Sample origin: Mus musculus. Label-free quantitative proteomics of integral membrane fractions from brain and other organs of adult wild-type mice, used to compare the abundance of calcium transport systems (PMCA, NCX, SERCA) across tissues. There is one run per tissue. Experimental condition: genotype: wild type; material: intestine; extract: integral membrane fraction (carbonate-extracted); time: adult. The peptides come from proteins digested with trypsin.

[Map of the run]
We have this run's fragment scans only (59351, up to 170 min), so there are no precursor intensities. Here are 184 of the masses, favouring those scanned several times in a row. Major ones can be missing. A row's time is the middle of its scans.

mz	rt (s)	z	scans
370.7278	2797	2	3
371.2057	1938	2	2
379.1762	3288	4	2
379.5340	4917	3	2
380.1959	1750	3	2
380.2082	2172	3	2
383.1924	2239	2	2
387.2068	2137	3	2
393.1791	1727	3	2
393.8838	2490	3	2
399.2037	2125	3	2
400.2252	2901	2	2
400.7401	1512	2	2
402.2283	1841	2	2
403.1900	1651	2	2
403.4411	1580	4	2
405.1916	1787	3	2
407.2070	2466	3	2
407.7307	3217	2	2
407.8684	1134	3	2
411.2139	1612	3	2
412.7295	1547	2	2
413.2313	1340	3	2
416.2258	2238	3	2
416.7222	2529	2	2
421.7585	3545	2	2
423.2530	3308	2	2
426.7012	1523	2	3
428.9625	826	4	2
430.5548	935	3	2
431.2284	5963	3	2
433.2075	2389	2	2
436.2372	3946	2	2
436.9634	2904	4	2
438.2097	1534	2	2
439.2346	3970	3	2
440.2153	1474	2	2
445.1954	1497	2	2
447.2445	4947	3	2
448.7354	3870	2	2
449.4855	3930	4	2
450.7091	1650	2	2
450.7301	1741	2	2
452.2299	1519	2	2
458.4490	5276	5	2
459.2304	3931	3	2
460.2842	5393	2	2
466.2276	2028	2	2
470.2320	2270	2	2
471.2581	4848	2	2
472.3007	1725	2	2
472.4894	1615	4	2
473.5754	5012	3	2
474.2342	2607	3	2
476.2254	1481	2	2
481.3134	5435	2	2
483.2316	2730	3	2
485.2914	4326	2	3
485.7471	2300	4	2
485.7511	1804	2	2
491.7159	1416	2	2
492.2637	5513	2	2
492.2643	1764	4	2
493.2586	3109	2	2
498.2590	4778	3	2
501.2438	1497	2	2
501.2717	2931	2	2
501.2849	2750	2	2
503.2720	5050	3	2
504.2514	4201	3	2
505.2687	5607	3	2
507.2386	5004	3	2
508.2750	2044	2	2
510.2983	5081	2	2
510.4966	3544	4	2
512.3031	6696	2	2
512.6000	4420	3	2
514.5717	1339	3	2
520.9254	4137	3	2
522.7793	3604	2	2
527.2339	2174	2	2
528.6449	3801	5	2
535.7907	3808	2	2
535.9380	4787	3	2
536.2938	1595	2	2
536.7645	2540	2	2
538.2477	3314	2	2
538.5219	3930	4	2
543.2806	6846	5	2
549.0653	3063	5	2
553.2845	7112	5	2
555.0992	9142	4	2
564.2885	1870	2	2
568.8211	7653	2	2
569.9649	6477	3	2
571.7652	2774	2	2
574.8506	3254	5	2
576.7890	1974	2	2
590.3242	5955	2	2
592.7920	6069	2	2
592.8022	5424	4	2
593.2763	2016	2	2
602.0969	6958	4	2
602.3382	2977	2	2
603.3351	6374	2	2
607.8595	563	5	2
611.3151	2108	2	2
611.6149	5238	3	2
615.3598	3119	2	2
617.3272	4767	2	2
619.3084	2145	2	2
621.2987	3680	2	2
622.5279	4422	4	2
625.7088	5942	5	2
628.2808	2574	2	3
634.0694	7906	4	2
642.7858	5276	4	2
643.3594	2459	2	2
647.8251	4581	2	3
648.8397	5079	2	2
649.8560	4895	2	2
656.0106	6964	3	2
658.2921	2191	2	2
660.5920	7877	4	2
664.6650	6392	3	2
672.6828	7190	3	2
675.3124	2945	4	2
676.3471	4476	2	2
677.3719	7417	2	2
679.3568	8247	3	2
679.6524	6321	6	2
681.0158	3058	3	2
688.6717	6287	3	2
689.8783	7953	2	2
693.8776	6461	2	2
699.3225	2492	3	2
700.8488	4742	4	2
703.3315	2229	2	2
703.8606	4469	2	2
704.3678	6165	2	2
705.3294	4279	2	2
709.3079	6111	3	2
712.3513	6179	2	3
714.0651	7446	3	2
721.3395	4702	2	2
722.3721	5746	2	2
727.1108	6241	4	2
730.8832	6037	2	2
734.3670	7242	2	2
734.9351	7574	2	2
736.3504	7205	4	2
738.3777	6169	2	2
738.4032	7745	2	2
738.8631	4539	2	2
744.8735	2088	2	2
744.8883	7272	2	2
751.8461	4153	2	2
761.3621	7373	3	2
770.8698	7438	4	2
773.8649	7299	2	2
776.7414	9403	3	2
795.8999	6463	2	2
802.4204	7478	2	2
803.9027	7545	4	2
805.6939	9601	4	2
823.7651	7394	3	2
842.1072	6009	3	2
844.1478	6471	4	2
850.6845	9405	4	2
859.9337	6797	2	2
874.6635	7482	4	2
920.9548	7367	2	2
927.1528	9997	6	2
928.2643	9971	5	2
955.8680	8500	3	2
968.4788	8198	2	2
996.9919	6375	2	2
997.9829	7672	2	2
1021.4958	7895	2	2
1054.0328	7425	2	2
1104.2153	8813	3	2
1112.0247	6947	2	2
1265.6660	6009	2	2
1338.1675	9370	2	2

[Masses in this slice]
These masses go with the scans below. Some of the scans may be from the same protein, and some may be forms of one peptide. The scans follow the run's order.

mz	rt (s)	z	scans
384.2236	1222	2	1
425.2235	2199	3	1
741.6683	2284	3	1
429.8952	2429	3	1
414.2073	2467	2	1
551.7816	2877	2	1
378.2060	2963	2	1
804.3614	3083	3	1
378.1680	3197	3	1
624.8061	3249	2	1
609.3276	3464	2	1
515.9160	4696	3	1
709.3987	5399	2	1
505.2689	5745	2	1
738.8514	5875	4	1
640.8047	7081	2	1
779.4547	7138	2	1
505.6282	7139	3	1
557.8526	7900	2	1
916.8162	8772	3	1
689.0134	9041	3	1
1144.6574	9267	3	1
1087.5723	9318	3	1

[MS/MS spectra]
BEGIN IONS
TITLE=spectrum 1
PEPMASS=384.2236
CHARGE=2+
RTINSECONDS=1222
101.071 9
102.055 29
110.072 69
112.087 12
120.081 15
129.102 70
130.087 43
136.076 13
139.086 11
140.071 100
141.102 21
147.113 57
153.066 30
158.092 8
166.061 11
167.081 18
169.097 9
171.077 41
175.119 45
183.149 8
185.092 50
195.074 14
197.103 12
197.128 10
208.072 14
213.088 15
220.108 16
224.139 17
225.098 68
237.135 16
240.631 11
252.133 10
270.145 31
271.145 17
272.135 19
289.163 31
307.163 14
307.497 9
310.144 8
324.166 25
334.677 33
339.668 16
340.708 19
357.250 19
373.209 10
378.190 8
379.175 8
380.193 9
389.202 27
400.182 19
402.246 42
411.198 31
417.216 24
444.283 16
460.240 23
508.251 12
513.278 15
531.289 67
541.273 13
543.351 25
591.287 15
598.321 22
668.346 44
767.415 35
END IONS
Top candidate: SHVSPIK (confidence 99%)
Peak labels: 110.072 -> immonium H | 129.102 -> y1-H2O | 130.087 -> y1-NH3 | 147.113 -> y1 | 197.103 -> a2 | 225.098 -> b2 | 324.166 -> b3 | 340.708 -> y6++ | 357.250 -> y3 | 411.198 -> b4 | 444.283 -> y4 | 508.251 -> b5 | 543.351 -> y5

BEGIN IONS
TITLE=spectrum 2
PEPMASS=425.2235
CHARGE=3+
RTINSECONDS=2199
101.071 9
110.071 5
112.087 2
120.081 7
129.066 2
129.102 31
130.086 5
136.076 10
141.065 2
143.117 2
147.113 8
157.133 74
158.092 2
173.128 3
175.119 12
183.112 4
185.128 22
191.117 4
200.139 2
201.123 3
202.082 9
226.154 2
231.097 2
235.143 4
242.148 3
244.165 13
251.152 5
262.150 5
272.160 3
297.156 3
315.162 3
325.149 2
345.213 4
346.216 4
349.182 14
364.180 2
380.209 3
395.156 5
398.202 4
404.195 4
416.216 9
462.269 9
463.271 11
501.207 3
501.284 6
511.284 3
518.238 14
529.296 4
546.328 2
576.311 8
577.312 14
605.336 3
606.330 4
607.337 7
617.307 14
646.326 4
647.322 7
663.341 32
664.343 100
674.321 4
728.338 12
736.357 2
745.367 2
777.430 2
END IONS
Top candidate: GKTEIQVNC(cam)PK (confidence 98%)
Peak labels: 101.071 -> immonium Q | 129.102 -> y1-H2O | 130.086 -> y1-NH3 | 147.113 -> y1 | 226.154 -> y2-H2O | 244.165 -> y2 | 398.202 -> b4-H2O | 404.195 -> y3 | 416.216 -> b4 | 501.207 -> y4-NH3 | 511.284 -> b5-H2O | 518.238 -> y4 | 529.296 -> b5 | 617.307 -> y5 | 728.338 -> y6-NH3 | 745.367 -> y6

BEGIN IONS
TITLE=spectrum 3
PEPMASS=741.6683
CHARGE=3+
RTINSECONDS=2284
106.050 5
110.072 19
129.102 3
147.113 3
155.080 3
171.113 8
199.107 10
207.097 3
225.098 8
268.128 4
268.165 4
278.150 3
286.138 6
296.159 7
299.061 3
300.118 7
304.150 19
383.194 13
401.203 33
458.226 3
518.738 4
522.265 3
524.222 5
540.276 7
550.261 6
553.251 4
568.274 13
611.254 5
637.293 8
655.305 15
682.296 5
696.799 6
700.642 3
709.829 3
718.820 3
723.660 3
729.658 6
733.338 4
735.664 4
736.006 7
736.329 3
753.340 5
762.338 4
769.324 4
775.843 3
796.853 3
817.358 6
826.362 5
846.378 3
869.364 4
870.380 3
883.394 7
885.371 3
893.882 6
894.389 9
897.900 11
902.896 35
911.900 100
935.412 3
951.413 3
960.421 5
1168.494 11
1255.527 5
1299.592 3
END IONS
Top candidate: ETSLHSPSNTSASHSQGGGPPTS (confidence 99%)
Peak labels: 106.050 -> y1 | 110.072 -> immonium H | 155.080 -> int(GP) | 171.113 -> int(PT-CO) | 199.107 -> int(PT) | 207.097 -> y2 | 225.098 -> int(HS) | 278.150 -> int(PPT-H2O) | 286.138 -> y3-H2O | 296.159 -> int(PPT) | 300.118 -> b3-H2O | 304.150 -> y3 | 383.194 -> y4-H2O | 401.203 -> y4 | 458.226 -> y5 | 518.738 -> b10-H2O++ | 540.276 -> a5 | 550.261 -> b5-H2O | 568.274 -> b5 | 637.293 -> b6-H2O | 655.305 -> b6 | 709.829 -> b14-H2O++ | 718.820 -> b14++ | 735.664 -> precursor-H2O+++ | 736.006 -> precursor-NH3+++ | 736.329 -> y16++ | 753.340 -> b15-H2O++ | 762.338 -> b15++ | 775.843 -> y17-H2O++ | 817.358 -> b16-H2O++ | 826.362 -> b16++ | 846.378 -> b17-NH3++ | 883.394 -> b18++ | 902.896 -> b19-H2O++ | 911.900 -> b19++ | 935.412 -> b9-H2O | 951.413 -> b20-H2O++ | 960.421 -> b20++ | 1299.592 -> b13

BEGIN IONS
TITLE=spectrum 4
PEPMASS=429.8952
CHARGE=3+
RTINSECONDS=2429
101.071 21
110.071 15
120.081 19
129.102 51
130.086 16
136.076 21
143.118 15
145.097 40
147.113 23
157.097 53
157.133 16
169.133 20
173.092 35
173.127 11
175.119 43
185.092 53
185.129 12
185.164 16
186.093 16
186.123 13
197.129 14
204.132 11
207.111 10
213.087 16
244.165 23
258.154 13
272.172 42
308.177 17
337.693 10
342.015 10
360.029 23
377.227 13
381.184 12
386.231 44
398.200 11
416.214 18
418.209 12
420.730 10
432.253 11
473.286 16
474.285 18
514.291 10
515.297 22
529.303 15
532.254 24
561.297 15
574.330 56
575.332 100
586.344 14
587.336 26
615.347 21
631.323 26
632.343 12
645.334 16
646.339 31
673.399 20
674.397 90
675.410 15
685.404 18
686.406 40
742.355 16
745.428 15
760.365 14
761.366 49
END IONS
Top candidate: GKTEIQVNC(pam)PK (confidence 40%); else other (confidence 60%)
Peak labels: 101.071 -> immonium Q | 129.102 -> y1-H2O | 130.086 -> y1-NH3 | 147.113 -> y1 | 186.123 -> b2 | 244.165 -> y2 | 398.200 -> b4-H2O | 416.214 -> b4 | 418.209 -> y3 | 529.303 -> b5 | 532.254 -> y4 | 631.323 -> y5 | 742.355 -> y6-NH3

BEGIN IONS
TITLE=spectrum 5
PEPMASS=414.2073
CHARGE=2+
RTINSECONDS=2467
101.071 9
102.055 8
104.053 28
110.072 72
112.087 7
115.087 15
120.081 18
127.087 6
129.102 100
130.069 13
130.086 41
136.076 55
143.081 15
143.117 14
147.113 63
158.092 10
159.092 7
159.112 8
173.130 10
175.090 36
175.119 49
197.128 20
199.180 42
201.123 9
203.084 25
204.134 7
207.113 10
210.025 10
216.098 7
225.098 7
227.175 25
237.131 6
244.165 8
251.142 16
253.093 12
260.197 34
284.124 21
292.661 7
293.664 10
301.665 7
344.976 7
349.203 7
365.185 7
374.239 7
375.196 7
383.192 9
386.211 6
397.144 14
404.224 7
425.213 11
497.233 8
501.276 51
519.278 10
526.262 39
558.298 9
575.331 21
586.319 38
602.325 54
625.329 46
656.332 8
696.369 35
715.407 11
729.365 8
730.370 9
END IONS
Top candidate: MAVTYSR (confidence 99%)
Peak labels: 104.053 -> immonium M | 112.087 -> immonium R-NH3 | 136.076 -> immonium Y | 158.092 -> y1-NH3 | 175.090 -> a2 | 175.119 -> y1 | 203.084 -> b2 | 425.213 -> y3 | 526.262 -> y4 | 625.329 -> y5 | 696.369 -> y6

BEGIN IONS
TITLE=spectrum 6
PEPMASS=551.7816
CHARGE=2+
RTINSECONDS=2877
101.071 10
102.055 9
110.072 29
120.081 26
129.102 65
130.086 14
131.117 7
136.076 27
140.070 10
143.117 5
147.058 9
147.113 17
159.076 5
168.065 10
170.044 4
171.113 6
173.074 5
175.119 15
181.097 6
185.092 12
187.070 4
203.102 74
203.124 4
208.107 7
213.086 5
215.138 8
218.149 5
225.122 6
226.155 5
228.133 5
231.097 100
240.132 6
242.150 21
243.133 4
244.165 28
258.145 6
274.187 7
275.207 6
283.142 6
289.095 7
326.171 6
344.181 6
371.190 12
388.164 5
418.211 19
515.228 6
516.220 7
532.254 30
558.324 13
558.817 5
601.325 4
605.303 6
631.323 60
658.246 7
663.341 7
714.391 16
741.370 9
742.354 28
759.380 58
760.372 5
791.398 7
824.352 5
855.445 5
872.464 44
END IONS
Top candidate: TEIQVNC(pam)PK (confidence 90%)
Peak labels: 101.071 -> immonium Q | 102.055 -> immonium E | 129.102 -> y1-H2O | 130.086 -> y1-NH3 | 147.113 -> y1 | 203.102 -> a2 | 213.086 -> b2-H2O | 215.138 -> int(EI-CO) | 225.122 -> int(EI-H2O) | 226.155 -> y2-H2O | 228.133 -> int(QV) | 231.097 -> b2 | 242.150 -> int(IQ) | 243.133 -> int(EI) | 244.165 -> y2 | 289.095 -> int(NC(pam)) | 326.171 -> b3-H2O | 344.181 -> b3 | 371.190 -> int(EIQ) | 388.164 -> int(VNC(pam)) | 418.211 -> y3 | 515.228 -> y4-NH3 | 516.220 -> int(QVNC(pam)) | 532.254 -> y4 | 631.323 -> y5 | 742.354 -> y6-NH3 | 759.380 -> y6 | 855.445 -> y7-NH3 | 872.464 -> y7

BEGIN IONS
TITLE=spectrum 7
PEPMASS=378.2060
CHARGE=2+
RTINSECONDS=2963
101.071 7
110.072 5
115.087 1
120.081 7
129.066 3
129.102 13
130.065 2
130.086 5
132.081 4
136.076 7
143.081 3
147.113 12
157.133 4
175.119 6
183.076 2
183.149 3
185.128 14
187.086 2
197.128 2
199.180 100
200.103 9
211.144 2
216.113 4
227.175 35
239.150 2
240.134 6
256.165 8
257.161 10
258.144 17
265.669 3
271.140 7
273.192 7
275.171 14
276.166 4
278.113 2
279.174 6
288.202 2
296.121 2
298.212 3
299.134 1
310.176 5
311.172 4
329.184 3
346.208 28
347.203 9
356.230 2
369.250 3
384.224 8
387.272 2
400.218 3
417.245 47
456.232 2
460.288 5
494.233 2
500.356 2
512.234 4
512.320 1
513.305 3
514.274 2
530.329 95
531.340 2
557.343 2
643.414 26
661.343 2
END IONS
Top candidate: (pyro)-QSPLATR (confidence 90%)
Peak labels: 101.071 -> immonium Q | 175.119 -> y1 | 276.166 -> y2 | 278.113 -> b3-H2O | 279.174 -> y5++ | 296.121 -> b3 | 347.203 -> y3 | 460.288 -> y4 | 557.343 -> y5

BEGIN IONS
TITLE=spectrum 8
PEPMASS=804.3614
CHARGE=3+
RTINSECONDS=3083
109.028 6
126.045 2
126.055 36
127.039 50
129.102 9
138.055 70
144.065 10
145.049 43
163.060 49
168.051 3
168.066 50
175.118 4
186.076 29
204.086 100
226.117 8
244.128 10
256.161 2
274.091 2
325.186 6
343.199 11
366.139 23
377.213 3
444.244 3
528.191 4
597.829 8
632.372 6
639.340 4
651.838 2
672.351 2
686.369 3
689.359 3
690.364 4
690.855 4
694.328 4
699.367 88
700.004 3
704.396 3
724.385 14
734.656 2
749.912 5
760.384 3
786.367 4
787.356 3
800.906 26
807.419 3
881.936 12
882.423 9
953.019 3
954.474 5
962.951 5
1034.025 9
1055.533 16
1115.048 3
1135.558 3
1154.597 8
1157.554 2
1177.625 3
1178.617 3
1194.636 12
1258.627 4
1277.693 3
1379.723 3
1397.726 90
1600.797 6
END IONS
Top candidate: DKVTFIN(HexNAc2Hex5)TTR (confidence 90%)
Peak labels: 138.055 -> ox HexNAc fragment | 144.065 -> ox HexNAc fragment | 168.066 -> ox HexNAc-2H2O | 175.118 -> y1 | 186.076 -> ox HexNAc-H2O | 204.086 -> ox HexNAc | 226.117 -> b2-H2O | 244.128 -> b2 | 325.186 -> b3-H2O | 343.199 -> b3 | 366.139 -> ox HexHexNAc | 377.213 -> y3 | 444.244 -> b4 | 528.191 -> ox Hex2HexNAc | 597.829 -> Y0++ | 699.367 -> Y1++ | 704.396 -> b6 | 800.906 -> Y2++ | 881.936 -> Y3++ | 962.951 -> Y4++ | 1194.636 -> Y0 | 1397.726 -> Y1 | 1600.797 -> Y2

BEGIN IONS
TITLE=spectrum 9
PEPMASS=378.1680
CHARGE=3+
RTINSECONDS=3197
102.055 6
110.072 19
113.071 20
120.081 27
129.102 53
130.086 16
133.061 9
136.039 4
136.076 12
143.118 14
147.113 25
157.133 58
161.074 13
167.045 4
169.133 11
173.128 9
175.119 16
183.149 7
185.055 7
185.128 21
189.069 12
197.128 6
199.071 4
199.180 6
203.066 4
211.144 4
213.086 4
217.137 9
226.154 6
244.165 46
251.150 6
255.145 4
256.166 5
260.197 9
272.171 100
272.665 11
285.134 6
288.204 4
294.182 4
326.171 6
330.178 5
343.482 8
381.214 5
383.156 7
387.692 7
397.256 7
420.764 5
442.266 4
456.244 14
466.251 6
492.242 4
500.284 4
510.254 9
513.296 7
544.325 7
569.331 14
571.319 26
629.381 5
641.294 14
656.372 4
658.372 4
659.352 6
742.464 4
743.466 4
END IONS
Top candidate: NEDDDFHLK (confidence 99%)
Peak labels: 102.055 -> immonium E | 110.072 -> immonium H | 120.081 -> immonium F | 129.102 -> y1-H2O | 130.086 -> y1-NH3 | 147.113 -> y1 | 260.197 -> y2 | 272.665 -> y4++ | 330.178 -> y5++ | 387.692 -> y6++ | 397.256 -> y3 | 544.325 -> y4 | 659.352 -> y5

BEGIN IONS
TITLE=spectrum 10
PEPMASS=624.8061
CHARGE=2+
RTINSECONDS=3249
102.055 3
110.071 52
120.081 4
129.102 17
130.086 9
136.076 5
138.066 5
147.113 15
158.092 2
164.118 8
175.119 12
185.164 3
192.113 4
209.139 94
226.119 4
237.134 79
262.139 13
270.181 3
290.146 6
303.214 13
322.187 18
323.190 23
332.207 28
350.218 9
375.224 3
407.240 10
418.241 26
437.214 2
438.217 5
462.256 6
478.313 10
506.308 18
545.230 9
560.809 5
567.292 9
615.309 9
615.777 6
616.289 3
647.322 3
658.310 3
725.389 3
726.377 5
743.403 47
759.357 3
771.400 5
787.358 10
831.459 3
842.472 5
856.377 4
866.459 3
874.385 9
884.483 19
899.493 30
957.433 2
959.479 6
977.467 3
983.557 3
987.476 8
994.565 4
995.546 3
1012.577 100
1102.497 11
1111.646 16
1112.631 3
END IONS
Top candidate: DRGTDLESLDK (confidence 90%)
Peak labels: 102.055 -> immonium E | 129.102 -> y1-H2O | 130.086 -> y1-NH3 | 147.113 -> y1 | 262.139 -> y2 | 375.224 -> y3 | 462.256 -> y4 | 545.230 -> b5 | 567.292 -> y10++ | 616.289 -> precursor-NH3++ | 658.310 -> b6 | 759.357 -> a7 | 787.358 -> b7 | 856.377 -> b8-H2O | 874.385 -> b8 | 959.479 -> a9 | 977.467 -> y9 | 987.476 -> b9 | 1102.497 -> b10
Likely also present: HVLGVPLDDRK, 2+, precursor 624.86. Ions: 237.134 -> b2 | 303.214 -> y2 | 350.218 -> b3 | 407.240 -> b4 | 418.241 -> y3 | 506.308 -> b5 | 743.403 -> y6 | 842.472 -> y7 | 899.493 -> y8 | 1012.577 -> y9 | 1111.646 -> y10

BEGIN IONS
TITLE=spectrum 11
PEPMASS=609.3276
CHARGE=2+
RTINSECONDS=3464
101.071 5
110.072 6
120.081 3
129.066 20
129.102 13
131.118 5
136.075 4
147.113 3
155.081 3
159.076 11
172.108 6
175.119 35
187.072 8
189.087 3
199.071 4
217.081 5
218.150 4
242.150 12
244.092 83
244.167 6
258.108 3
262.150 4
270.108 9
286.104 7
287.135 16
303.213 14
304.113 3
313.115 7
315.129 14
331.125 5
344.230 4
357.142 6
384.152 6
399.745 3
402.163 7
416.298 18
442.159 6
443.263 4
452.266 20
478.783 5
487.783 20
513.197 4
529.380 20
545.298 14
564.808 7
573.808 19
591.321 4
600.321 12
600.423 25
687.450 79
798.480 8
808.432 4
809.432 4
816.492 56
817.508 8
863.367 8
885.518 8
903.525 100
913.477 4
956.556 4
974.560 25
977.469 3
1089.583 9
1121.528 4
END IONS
Top candidate: unknown

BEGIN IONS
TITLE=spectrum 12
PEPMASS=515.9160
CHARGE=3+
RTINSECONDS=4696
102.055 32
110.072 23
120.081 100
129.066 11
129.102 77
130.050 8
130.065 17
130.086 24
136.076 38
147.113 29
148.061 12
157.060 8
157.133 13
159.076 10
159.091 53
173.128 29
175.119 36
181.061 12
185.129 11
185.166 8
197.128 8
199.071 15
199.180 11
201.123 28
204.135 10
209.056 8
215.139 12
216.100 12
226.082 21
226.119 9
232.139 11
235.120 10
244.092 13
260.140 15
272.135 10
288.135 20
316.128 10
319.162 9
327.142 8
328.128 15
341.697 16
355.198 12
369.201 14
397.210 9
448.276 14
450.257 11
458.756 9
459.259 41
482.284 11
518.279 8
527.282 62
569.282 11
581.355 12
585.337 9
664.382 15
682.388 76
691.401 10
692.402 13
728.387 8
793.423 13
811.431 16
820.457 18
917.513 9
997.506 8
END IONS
Top candidate: ENFGTWEPHTSIK (confidence 99%)
Peak labels: 102.055 -> a1 | 110.072 -> immonium H | 120.081 -> immonium F | 129.102 -> y1-H2O | 130.086 -> y1-NH3 | 147.113 -> y1 | 159.076 -> int(GT) | 159.091 -> immonium W | 173.128 -> int(SI-CO) | 201.123 -> int(SI) | 216.100 -> a2 | 226.082 -> b2-H2O | 235.120 -> int(PH) | 244.092 -> b2 | 260.140 -> int(TW-CO) | 288.135 -> int(TW) | 316.128 -> int(WE) | 341.697 -> y6++ | 397.210 -> y7-H2O++ | 448.276 -> y4 | 569.282 -> y10-H2O++ | 585.337 -> y5 | 664.382 -> y6-H2O | 682.388 -> y6 | 793.423 -> y7-H2O | 811.431 -> y7 | 997.506 -> y8

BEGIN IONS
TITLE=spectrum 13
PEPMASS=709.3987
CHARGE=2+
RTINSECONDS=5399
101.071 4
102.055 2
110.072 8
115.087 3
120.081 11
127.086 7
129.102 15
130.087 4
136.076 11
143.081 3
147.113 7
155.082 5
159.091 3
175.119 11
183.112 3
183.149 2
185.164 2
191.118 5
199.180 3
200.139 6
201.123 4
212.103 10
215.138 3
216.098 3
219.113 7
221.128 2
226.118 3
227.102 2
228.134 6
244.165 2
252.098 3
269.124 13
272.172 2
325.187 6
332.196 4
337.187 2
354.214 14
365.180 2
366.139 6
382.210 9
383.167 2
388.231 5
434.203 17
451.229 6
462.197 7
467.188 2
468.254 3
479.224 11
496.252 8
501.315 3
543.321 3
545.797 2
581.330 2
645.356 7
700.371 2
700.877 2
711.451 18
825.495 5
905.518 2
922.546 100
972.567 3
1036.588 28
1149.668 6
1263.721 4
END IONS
Top candidate: GPNLNPNPLINVR (confidence 99%)
Peak labels: 127.086 -> a2 | 155.082 -> b2 | 175.119 -> y1 | 200.139 -> int(NL-CO) | 212.103 -> int(PN) | 228.134 -> int(NL) | 252.098 -> b3-NH3 | 269.124 -> b3 | 325.187 -> int(PNL) | 354.214 -> a4 | 365.180 -> b4-NH3 | 382.210 -> b4 | 388.231 -> y3 | 468.254 -> a5 | 479.224 -> b5-NH3 | 496.252 -> b5 | 501.315 -> y4 | 711.451 -> y6 | 825.495 -> y7 | 905.518 -> y8-NH3 | 922.546 -> y8 | 1036.588 -> y9 | 1149.668 -> y10 | 1263.721 -> y11

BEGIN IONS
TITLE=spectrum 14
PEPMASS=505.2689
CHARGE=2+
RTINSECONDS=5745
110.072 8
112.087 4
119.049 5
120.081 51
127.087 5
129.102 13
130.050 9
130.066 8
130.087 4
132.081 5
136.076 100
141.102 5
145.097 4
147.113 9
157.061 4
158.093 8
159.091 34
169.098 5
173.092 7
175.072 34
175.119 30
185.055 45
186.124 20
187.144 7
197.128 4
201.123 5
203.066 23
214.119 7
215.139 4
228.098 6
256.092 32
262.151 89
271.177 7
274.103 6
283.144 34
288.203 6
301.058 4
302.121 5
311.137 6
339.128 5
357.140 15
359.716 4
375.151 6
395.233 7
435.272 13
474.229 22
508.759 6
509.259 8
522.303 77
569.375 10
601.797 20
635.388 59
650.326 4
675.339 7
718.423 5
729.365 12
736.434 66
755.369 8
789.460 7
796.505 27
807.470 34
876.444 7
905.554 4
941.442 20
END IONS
Top candidate: DSATLSFLR (confidence 99%)
Peak labels: 112.087 -> immonium R-NH3 | 120.081 -> immonium F | 145.097 -> int(AT-CO) | 158.093 -> y1-NH3 | 173.092 -> int(AT) | 175.072 -> a2 | 175.119 -> y1 | 185.055 -> b2-H2O | 187.144 -> int(TL-CO) | 197.128 -> int(TL-H2O) | 201.123 -> int(LS) | 203.066 -> b2 | 215.139 -> int(TL) | 256.092 -> b3-H2O | 271.177 -> y2-NH3 | 274.103 -> b3 | 288.203 -> y2 | 357.140 -> b4-H2O | 359.716 -> y6-H2O++ | 375.151 -> b4 | 395.233 -> y7-H2O++ | 435.272 -> y3 | 522.303 -> y4 | 635.388 -> y5 | 718.423 -> y6-H2O | 736.434 -> y6 | 789.460 -> y7-H2O | 807.470 -> y7

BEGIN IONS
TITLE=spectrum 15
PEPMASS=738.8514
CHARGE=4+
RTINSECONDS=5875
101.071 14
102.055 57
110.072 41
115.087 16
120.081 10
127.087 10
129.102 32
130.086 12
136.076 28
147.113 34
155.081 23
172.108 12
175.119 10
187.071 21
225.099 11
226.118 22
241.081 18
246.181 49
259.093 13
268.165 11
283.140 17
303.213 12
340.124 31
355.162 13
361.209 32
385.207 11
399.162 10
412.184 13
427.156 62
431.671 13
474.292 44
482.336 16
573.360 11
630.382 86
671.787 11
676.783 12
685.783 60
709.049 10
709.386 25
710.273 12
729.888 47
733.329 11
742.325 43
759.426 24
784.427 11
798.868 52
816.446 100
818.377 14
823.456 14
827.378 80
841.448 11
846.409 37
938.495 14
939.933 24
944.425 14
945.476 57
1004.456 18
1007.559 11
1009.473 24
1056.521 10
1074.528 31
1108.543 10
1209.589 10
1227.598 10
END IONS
Top candidate: DSHSPEGSTATYHLLGPQEEGEGVLDVK (confidence 99%)
Peak labels: 101.071 -> immonium Q | 102.055 -> immonium E | 110.072 -> immonium H | 127.087 -> int(GP-CO) | 129.102 -> y1-H2O | 130.086 -> y1-NH3 | 136.076 -> immonium Y | 147.113 -> y1 | 155.081 -> int(GP) | 187.071 -> int(EG) | 225.099 -> int(SH) | 226.118 -> int(PQ) | 241.081 -> int(EE-H2O) | 246.181 -> y2 | 259.093 -> int(EE) | 268.165 -> int(LGP) | 283.140 -> int(GPQ) | 340.124 -> b3 | 355.162 -> int(PQE) | 361.209 -> y3 | 385.207 -> int(GVLD) | 399.162 -> a4 | 412.184 -> int(GPQE) | 427.156 -> b4 | 474.292 -> y4 | 573.360 -> y5 | 630.382 -> y6 | 676.783 -> b13-H2O++ | 685.783 -> b13++ | 710.273 -> b7 | 742.325 -> b14++ | 759.426 -> y7 | 798.868 -> b15++ | 816.446 -> y8 | 818.377 -> b16-H2O++ | 827.378 -> b16++ | 939.933 -> b18++ | 1004.456 -> b19++ | 1056.521 -> y10-H2O | 1074.528 -> y10

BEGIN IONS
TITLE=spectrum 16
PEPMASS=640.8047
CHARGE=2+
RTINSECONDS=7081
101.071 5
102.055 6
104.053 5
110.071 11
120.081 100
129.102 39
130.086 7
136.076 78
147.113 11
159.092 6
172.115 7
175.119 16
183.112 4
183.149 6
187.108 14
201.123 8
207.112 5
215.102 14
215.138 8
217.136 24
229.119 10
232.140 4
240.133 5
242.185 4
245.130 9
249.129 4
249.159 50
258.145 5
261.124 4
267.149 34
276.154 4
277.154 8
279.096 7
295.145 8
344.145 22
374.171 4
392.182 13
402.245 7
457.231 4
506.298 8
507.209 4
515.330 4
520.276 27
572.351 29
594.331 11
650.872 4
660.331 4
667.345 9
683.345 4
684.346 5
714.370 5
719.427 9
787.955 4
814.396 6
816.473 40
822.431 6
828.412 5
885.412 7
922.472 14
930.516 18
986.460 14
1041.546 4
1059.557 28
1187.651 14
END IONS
Top candidate: FFTAM(ox)FPFEK (confidence 99%)
Peak labels: 102.055 -> immonium E | 104.053 -> immonium M | 120.081 -> immonium F | 129.102 -> y1-H2O | 130.086 -> y1-NH3 | 147.113 -> y1 | 258.145 -> y2-H2O | 267.149 -> a2 | 276.154 -> y2 | 295.145 -> b2 | 374.171 -> int(PFE) | 520.276 -> y4 | 667.345 -> y5 | 814.396 -> y6 | 885.412 -> y7 | 922.472 -> y8-CH4SO | 986.460 -> y8

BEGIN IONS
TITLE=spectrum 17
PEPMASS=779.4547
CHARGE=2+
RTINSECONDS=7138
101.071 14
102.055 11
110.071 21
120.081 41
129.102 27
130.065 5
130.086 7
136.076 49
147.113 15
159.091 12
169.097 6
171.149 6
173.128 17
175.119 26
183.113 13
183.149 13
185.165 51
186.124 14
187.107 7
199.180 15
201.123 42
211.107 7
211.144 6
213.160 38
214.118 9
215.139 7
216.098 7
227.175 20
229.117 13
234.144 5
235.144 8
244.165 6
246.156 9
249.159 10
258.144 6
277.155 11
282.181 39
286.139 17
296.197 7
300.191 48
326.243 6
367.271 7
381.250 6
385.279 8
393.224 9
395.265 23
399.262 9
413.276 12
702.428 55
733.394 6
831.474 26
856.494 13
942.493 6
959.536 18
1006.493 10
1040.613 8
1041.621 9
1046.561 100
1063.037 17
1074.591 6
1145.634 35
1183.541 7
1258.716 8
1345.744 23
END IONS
Top candidate: VISLVSQEPVLFAR (confidence 99%)
Peak labels: 101.071 -> immonium Q | 102.055 -> immonium E | 120.081 -> immonium F | 169.097 -> int(VS-H2O) | 173.128 -> int(IS-CO) | 175.119 -> y1 | 183.113 -> int(IS-H2O) | 185.165 -> a2 | 187.107 -> int(VS) | 201.123 -> int(IS) | 213.160 -> b2 | 216.098 -> int(SQ) | 246.156 -> y2 | 282.181 -> b3-H2O | 300.191 -> b3 | 385.279 -> a4 | 393.224 -> y3 | 395.265 -> b4-H2O | 413.276 -> b4 | 702.428 -> y6 | 831.474 -> y7 | 942.493 -> y8-NH3 | 959.536 -> y8 | 1046.561 -> y9 | 1145.634 -> y10 | 1258.716 -> y11 | 1345.744 -> y12

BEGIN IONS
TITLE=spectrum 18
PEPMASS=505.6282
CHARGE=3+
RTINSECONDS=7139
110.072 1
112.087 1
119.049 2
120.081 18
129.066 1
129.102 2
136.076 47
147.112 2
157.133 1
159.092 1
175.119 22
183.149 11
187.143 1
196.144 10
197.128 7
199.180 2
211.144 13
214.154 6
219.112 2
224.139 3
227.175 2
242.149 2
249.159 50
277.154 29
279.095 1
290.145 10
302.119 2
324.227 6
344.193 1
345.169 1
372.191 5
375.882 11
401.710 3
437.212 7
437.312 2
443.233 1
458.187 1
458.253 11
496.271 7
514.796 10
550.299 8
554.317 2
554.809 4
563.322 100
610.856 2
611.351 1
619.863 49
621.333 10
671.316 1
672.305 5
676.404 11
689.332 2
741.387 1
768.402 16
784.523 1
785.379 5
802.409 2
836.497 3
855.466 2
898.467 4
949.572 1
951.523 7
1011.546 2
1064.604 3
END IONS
Top candidate: YLLPLILGGREDR (confidence 99%)
Peak labels: 112.087 -> immonium R-NH3 | 136.076 -> immonium Y | 175.119 -> y1 | 183.149 -> int(LP-CO) | 199.180 -> int(LL-CO) | 211.144 -> int(LP) | 227.175 -> int(LL) | 249.159 -> a2 | 277.154 -> b2 | 290.145 -> y2 | 324.227 -> int(LLP) | 345.169 -> y6++ | 375.882 -> y10+++ | 401.710 -> y7++ | 437.312 -> int(LLPL) | 458.253 -> y8++ | 514.796 -> y9++ | 554.317 -> y10-H2O++ | 554.809 -> y10-NH3++ | 563.322 -> y10++ | 610.856 -> y11-H2O++ | 611.351 -> y11-NH3++ | 619.863 -> y11++ | 671.316 -> y6-H2O | 672.305 -> y6-NH3 | 676.404 -> y12++ | 689.332 -> y6 | 802.409 -> y7 | 898.467 -> y8-NH3
Likely also present: QLFALFDR, 2+, precursor 505.28. Ions: 242.149 -> b2 | 437.212 -> y3 | 550.299 -> y4 | 621.333 -> y5 | 768.402 -> y6

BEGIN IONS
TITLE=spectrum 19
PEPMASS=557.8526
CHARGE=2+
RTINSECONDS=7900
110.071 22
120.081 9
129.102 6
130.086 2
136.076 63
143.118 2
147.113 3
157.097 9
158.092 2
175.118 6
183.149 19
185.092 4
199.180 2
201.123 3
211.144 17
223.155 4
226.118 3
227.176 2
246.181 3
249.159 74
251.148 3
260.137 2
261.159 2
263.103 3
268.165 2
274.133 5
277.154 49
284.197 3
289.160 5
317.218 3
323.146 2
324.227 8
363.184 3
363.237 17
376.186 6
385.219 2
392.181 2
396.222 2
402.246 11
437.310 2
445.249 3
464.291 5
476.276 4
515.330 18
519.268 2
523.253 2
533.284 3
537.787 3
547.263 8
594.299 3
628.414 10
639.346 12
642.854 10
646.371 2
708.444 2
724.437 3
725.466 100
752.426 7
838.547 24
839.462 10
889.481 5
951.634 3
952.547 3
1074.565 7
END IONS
Compared with scan 18, this peptide measures about 400.17 Da lighter. Recurring here: scan 18's b2 and y1. Shifted by that mass, divided by the ion's charge: that scan's y6 to 289.160 (y3 here), y7 to 402.246 (y4 here), y10++ to 363.237 (y7++ here).
Top candidate: YLLPLILGGR (confidence 99%)
Peak labels: 136.076 -> immonium Y | 158.092 -> y1-NH3 | 175.118 -> y1 | 183.149 -> int(LP-CO) | 199.180 -> int(LL-CO) | 211.144 -> int(LP) | 227.176 -> int(LL) | 249.159 -> a2 | 277.154 -> b2 | 284.197 -> int(ILG) | 289.160 -> y3 | 324.227 -> int(LLP) | 363.237 -> y7++ | 385.219 -> y4-NH3 | 402.246 -> y4 | 437.310 -> int(LLPL) | 515.330 -> y5 | 628.414 -> y6 | 708.444 -> y7-NH3 | 725.466 -> y7 | 838.547 -> y8 | 951.634 -> y9
Likely also present: YLDFIFAVK, 2+, precursor 558.31. Ions: 147.113 -> y1 | 246.181 -> y2 | 317.218 -> y3 | 392.181 -> b3 | 724.437 -> y6 | 839.462 -> y7 | 952.547 -> y8

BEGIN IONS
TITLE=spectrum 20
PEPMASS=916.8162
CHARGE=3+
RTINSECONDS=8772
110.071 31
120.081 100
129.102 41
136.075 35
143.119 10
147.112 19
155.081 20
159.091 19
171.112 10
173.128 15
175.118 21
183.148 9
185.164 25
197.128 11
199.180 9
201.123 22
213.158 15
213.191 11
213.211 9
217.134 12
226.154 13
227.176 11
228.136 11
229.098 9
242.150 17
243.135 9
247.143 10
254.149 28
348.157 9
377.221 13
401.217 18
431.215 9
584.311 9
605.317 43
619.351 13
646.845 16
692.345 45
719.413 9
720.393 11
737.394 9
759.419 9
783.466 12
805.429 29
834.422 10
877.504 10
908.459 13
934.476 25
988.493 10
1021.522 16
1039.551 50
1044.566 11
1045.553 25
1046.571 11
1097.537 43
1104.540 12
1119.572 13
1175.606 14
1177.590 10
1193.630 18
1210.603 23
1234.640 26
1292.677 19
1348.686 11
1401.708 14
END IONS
Top candidate: unassigned

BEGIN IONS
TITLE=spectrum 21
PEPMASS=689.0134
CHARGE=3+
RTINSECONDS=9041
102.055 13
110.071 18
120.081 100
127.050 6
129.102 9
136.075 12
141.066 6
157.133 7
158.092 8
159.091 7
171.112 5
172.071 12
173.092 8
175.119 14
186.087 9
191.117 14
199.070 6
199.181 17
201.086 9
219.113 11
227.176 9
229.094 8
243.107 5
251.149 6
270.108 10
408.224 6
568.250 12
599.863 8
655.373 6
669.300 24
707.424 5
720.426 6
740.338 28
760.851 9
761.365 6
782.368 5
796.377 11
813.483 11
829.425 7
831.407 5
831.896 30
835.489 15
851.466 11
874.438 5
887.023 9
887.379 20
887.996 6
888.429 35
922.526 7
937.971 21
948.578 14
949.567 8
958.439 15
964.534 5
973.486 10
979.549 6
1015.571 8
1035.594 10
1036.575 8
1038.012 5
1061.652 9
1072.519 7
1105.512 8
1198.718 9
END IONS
Top candidate: ILEWFASIFAFATC(cam)GGFK (confidence 90%)
Peak labels: 102.055 -> immonium E | 120.081 -> immonium F | 129.102 -> y1-H2O | 159.091 -> immonium W | 199.181 -> a2 | 227.176 -> b2 | 408.224 -> y4 | 568.250 -> y5 | 669.300 -> y6 | 740.338 -> y7 | 829.425 -> b7-H2O | 958.439 -> y9 | 1105.512 -> y10

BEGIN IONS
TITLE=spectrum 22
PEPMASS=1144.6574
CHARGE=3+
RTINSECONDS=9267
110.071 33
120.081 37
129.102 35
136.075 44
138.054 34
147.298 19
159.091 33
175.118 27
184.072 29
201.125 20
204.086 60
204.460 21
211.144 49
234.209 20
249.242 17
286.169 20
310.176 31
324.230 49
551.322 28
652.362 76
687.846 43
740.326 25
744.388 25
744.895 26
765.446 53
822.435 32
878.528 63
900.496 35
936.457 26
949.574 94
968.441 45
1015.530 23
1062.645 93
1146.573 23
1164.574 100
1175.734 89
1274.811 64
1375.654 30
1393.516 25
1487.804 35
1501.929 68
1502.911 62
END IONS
Top candidate: VEPYEVHNPVPLIVGSSIGGLVLLALITAGLYK (confidence 90%)
Peak labels: 110.071 -> immonium H | 129.102 -> y1-H2O | 136.075 -> immonium Y | 201.125 -> a2 | 211.144 -> int(PL) | 310.176 -> y2 | 551.322 -> y5 | 652.362 -> y6 | 687.846 -> b12++ | 744.388 -> b13++ | 744.895 -> b13++ isotope | 765.446 -> y7 | 822.435 -> b15++ | 878.528 -> y8 | 949.574 -> y9 | 968.441 -> b8 | 1062.645 -> y10 | 1146.573 -> b10-H2O | 1164.574 -> b10 | 1175.734 -> y11 | 1274.811 -> y12 | 1487.804 -> b13 | 1501.929 -> y15

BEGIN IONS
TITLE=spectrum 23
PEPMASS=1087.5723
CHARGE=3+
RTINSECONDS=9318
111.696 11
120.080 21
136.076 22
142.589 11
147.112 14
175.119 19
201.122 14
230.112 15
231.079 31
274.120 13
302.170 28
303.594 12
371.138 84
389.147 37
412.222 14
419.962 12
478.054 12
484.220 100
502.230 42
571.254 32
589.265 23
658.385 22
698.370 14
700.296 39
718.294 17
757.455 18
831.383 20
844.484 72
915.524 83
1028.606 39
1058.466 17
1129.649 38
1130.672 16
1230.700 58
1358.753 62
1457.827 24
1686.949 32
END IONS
Top candidate: (fo)-MAASLSELSGTVAQTVTQVQTTLASVQELLR (confidence 90%)
Peak labels: 175.119 -> y1 | 201.122 -> int(SL) | 230.112 -> int(QT) | 231.079 -> b2 | 274.120 -> a3 | 302.170 -> int(TVT) | 371.138 -> b4-H2O | 389.147 -> b4 | 484.220 -> b5-H2O | 502.230 -> b5 | 571.254 -> b6-H2O | 589.265 -> b6 | 658.385 -> y5 | 700.296 -> b7-H2O | 757.455 -> y6 | 831.383 -> b8 | 844.484 -> y7 | 915.524 -> y8 | 1028.606 -> y9 | 1058.466 -> b11-H2O | 1129.649 -> y10 | 1230.700 -> y11 | 1358.753 -> y12 | 1457.827 -> y13

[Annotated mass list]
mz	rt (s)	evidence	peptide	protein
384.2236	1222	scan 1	SHVSPIK	Itgam
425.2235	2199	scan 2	GKTEIQVNC(cam)PK	Sypl1
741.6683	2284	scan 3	ETSLHSPSNTSASHSQGGGPPTS	Sypl1
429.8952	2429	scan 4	GKTEIQVNC(pam)PK (only a guess)	Sypl1, if the peptide is right
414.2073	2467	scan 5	MAVTYSR	Tmem259
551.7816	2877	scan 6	TEIQVNC(pam)PK	Sypl1
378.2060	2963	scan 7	(pyro)-QSPLATR	Pex14 (or a close relative)
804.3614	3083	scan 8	DKVTFIN(HexNAc2Hex5)TTR	Itgam
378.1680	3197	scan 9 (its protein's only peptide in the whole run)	NEDDDFHLK	Smim31 (rests on one peptide)
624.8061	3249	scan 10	DRGTDLESLDK	Yme1l1
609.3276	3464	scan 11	unknown	-
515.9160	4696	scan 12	ENFGTWEPHTSIK	Itgam
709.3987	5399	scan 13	GPNLNPNPLINVR	Tmem259
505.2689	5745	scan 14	DSATLSFLR	Ugt1a6
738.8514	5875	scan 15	DSHSPEGSTATYHLLGPQEEGEGVLDVK	Pex14
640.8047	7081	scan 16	FFTAM(ox)FPFEK	Itgam
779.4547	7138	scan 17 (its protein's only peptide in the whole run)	VISLVSQEPVLFAR	Abcb9 (rests on one peptide)
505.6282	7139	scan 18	YLLPLILGGREDR	Pex14
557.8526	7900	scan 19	YLLPLILGGR	Pex14
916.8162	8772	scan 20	unknown	-
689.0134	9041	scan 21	ILEWFASIFAFATC(cam)GGFK	Sypl1
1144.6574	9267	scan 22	VEPYEVHNPVPLIVGSSIGGLVLLALITAGLYK	Itgam
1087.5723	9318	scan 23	(fo)-MAASLSELSGTVAQTVTQVQTTLASVQELLR	Pex14

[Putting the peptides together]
- Scans 1, 8, 12, 16 and 22: 5 peptides of Integrin alpha-M (Itgam, P05555). These scans cover residues 213-219, 385-394, 437-449, 759-768 and 1098-1130 of its 1153 residues.
- Scans 2, 3, 6 and 21: 4 peptides of Synaptophysin-like protein 1 (Sypl1, O09117). These scans cover residues 38-66 and 237-259 of its 261 residues. Scan 4 may belong here too.
- Scans 5 and 13: 2 peptides of Membralin (Tmem259, Q8CIV2). These scans cover residues 28-40 and 51-57 of its 574 residues.
- Scans 7, 15, 18, 19 and 23: 5 peptides of Peroxisomal membrane protein PEX14 (Pex14, Q9R0A0). These scans cover residues 43-49, 130-142, 148-178 and 279-306 of its 376 residues. 1 of the peptides could also come from a close relative.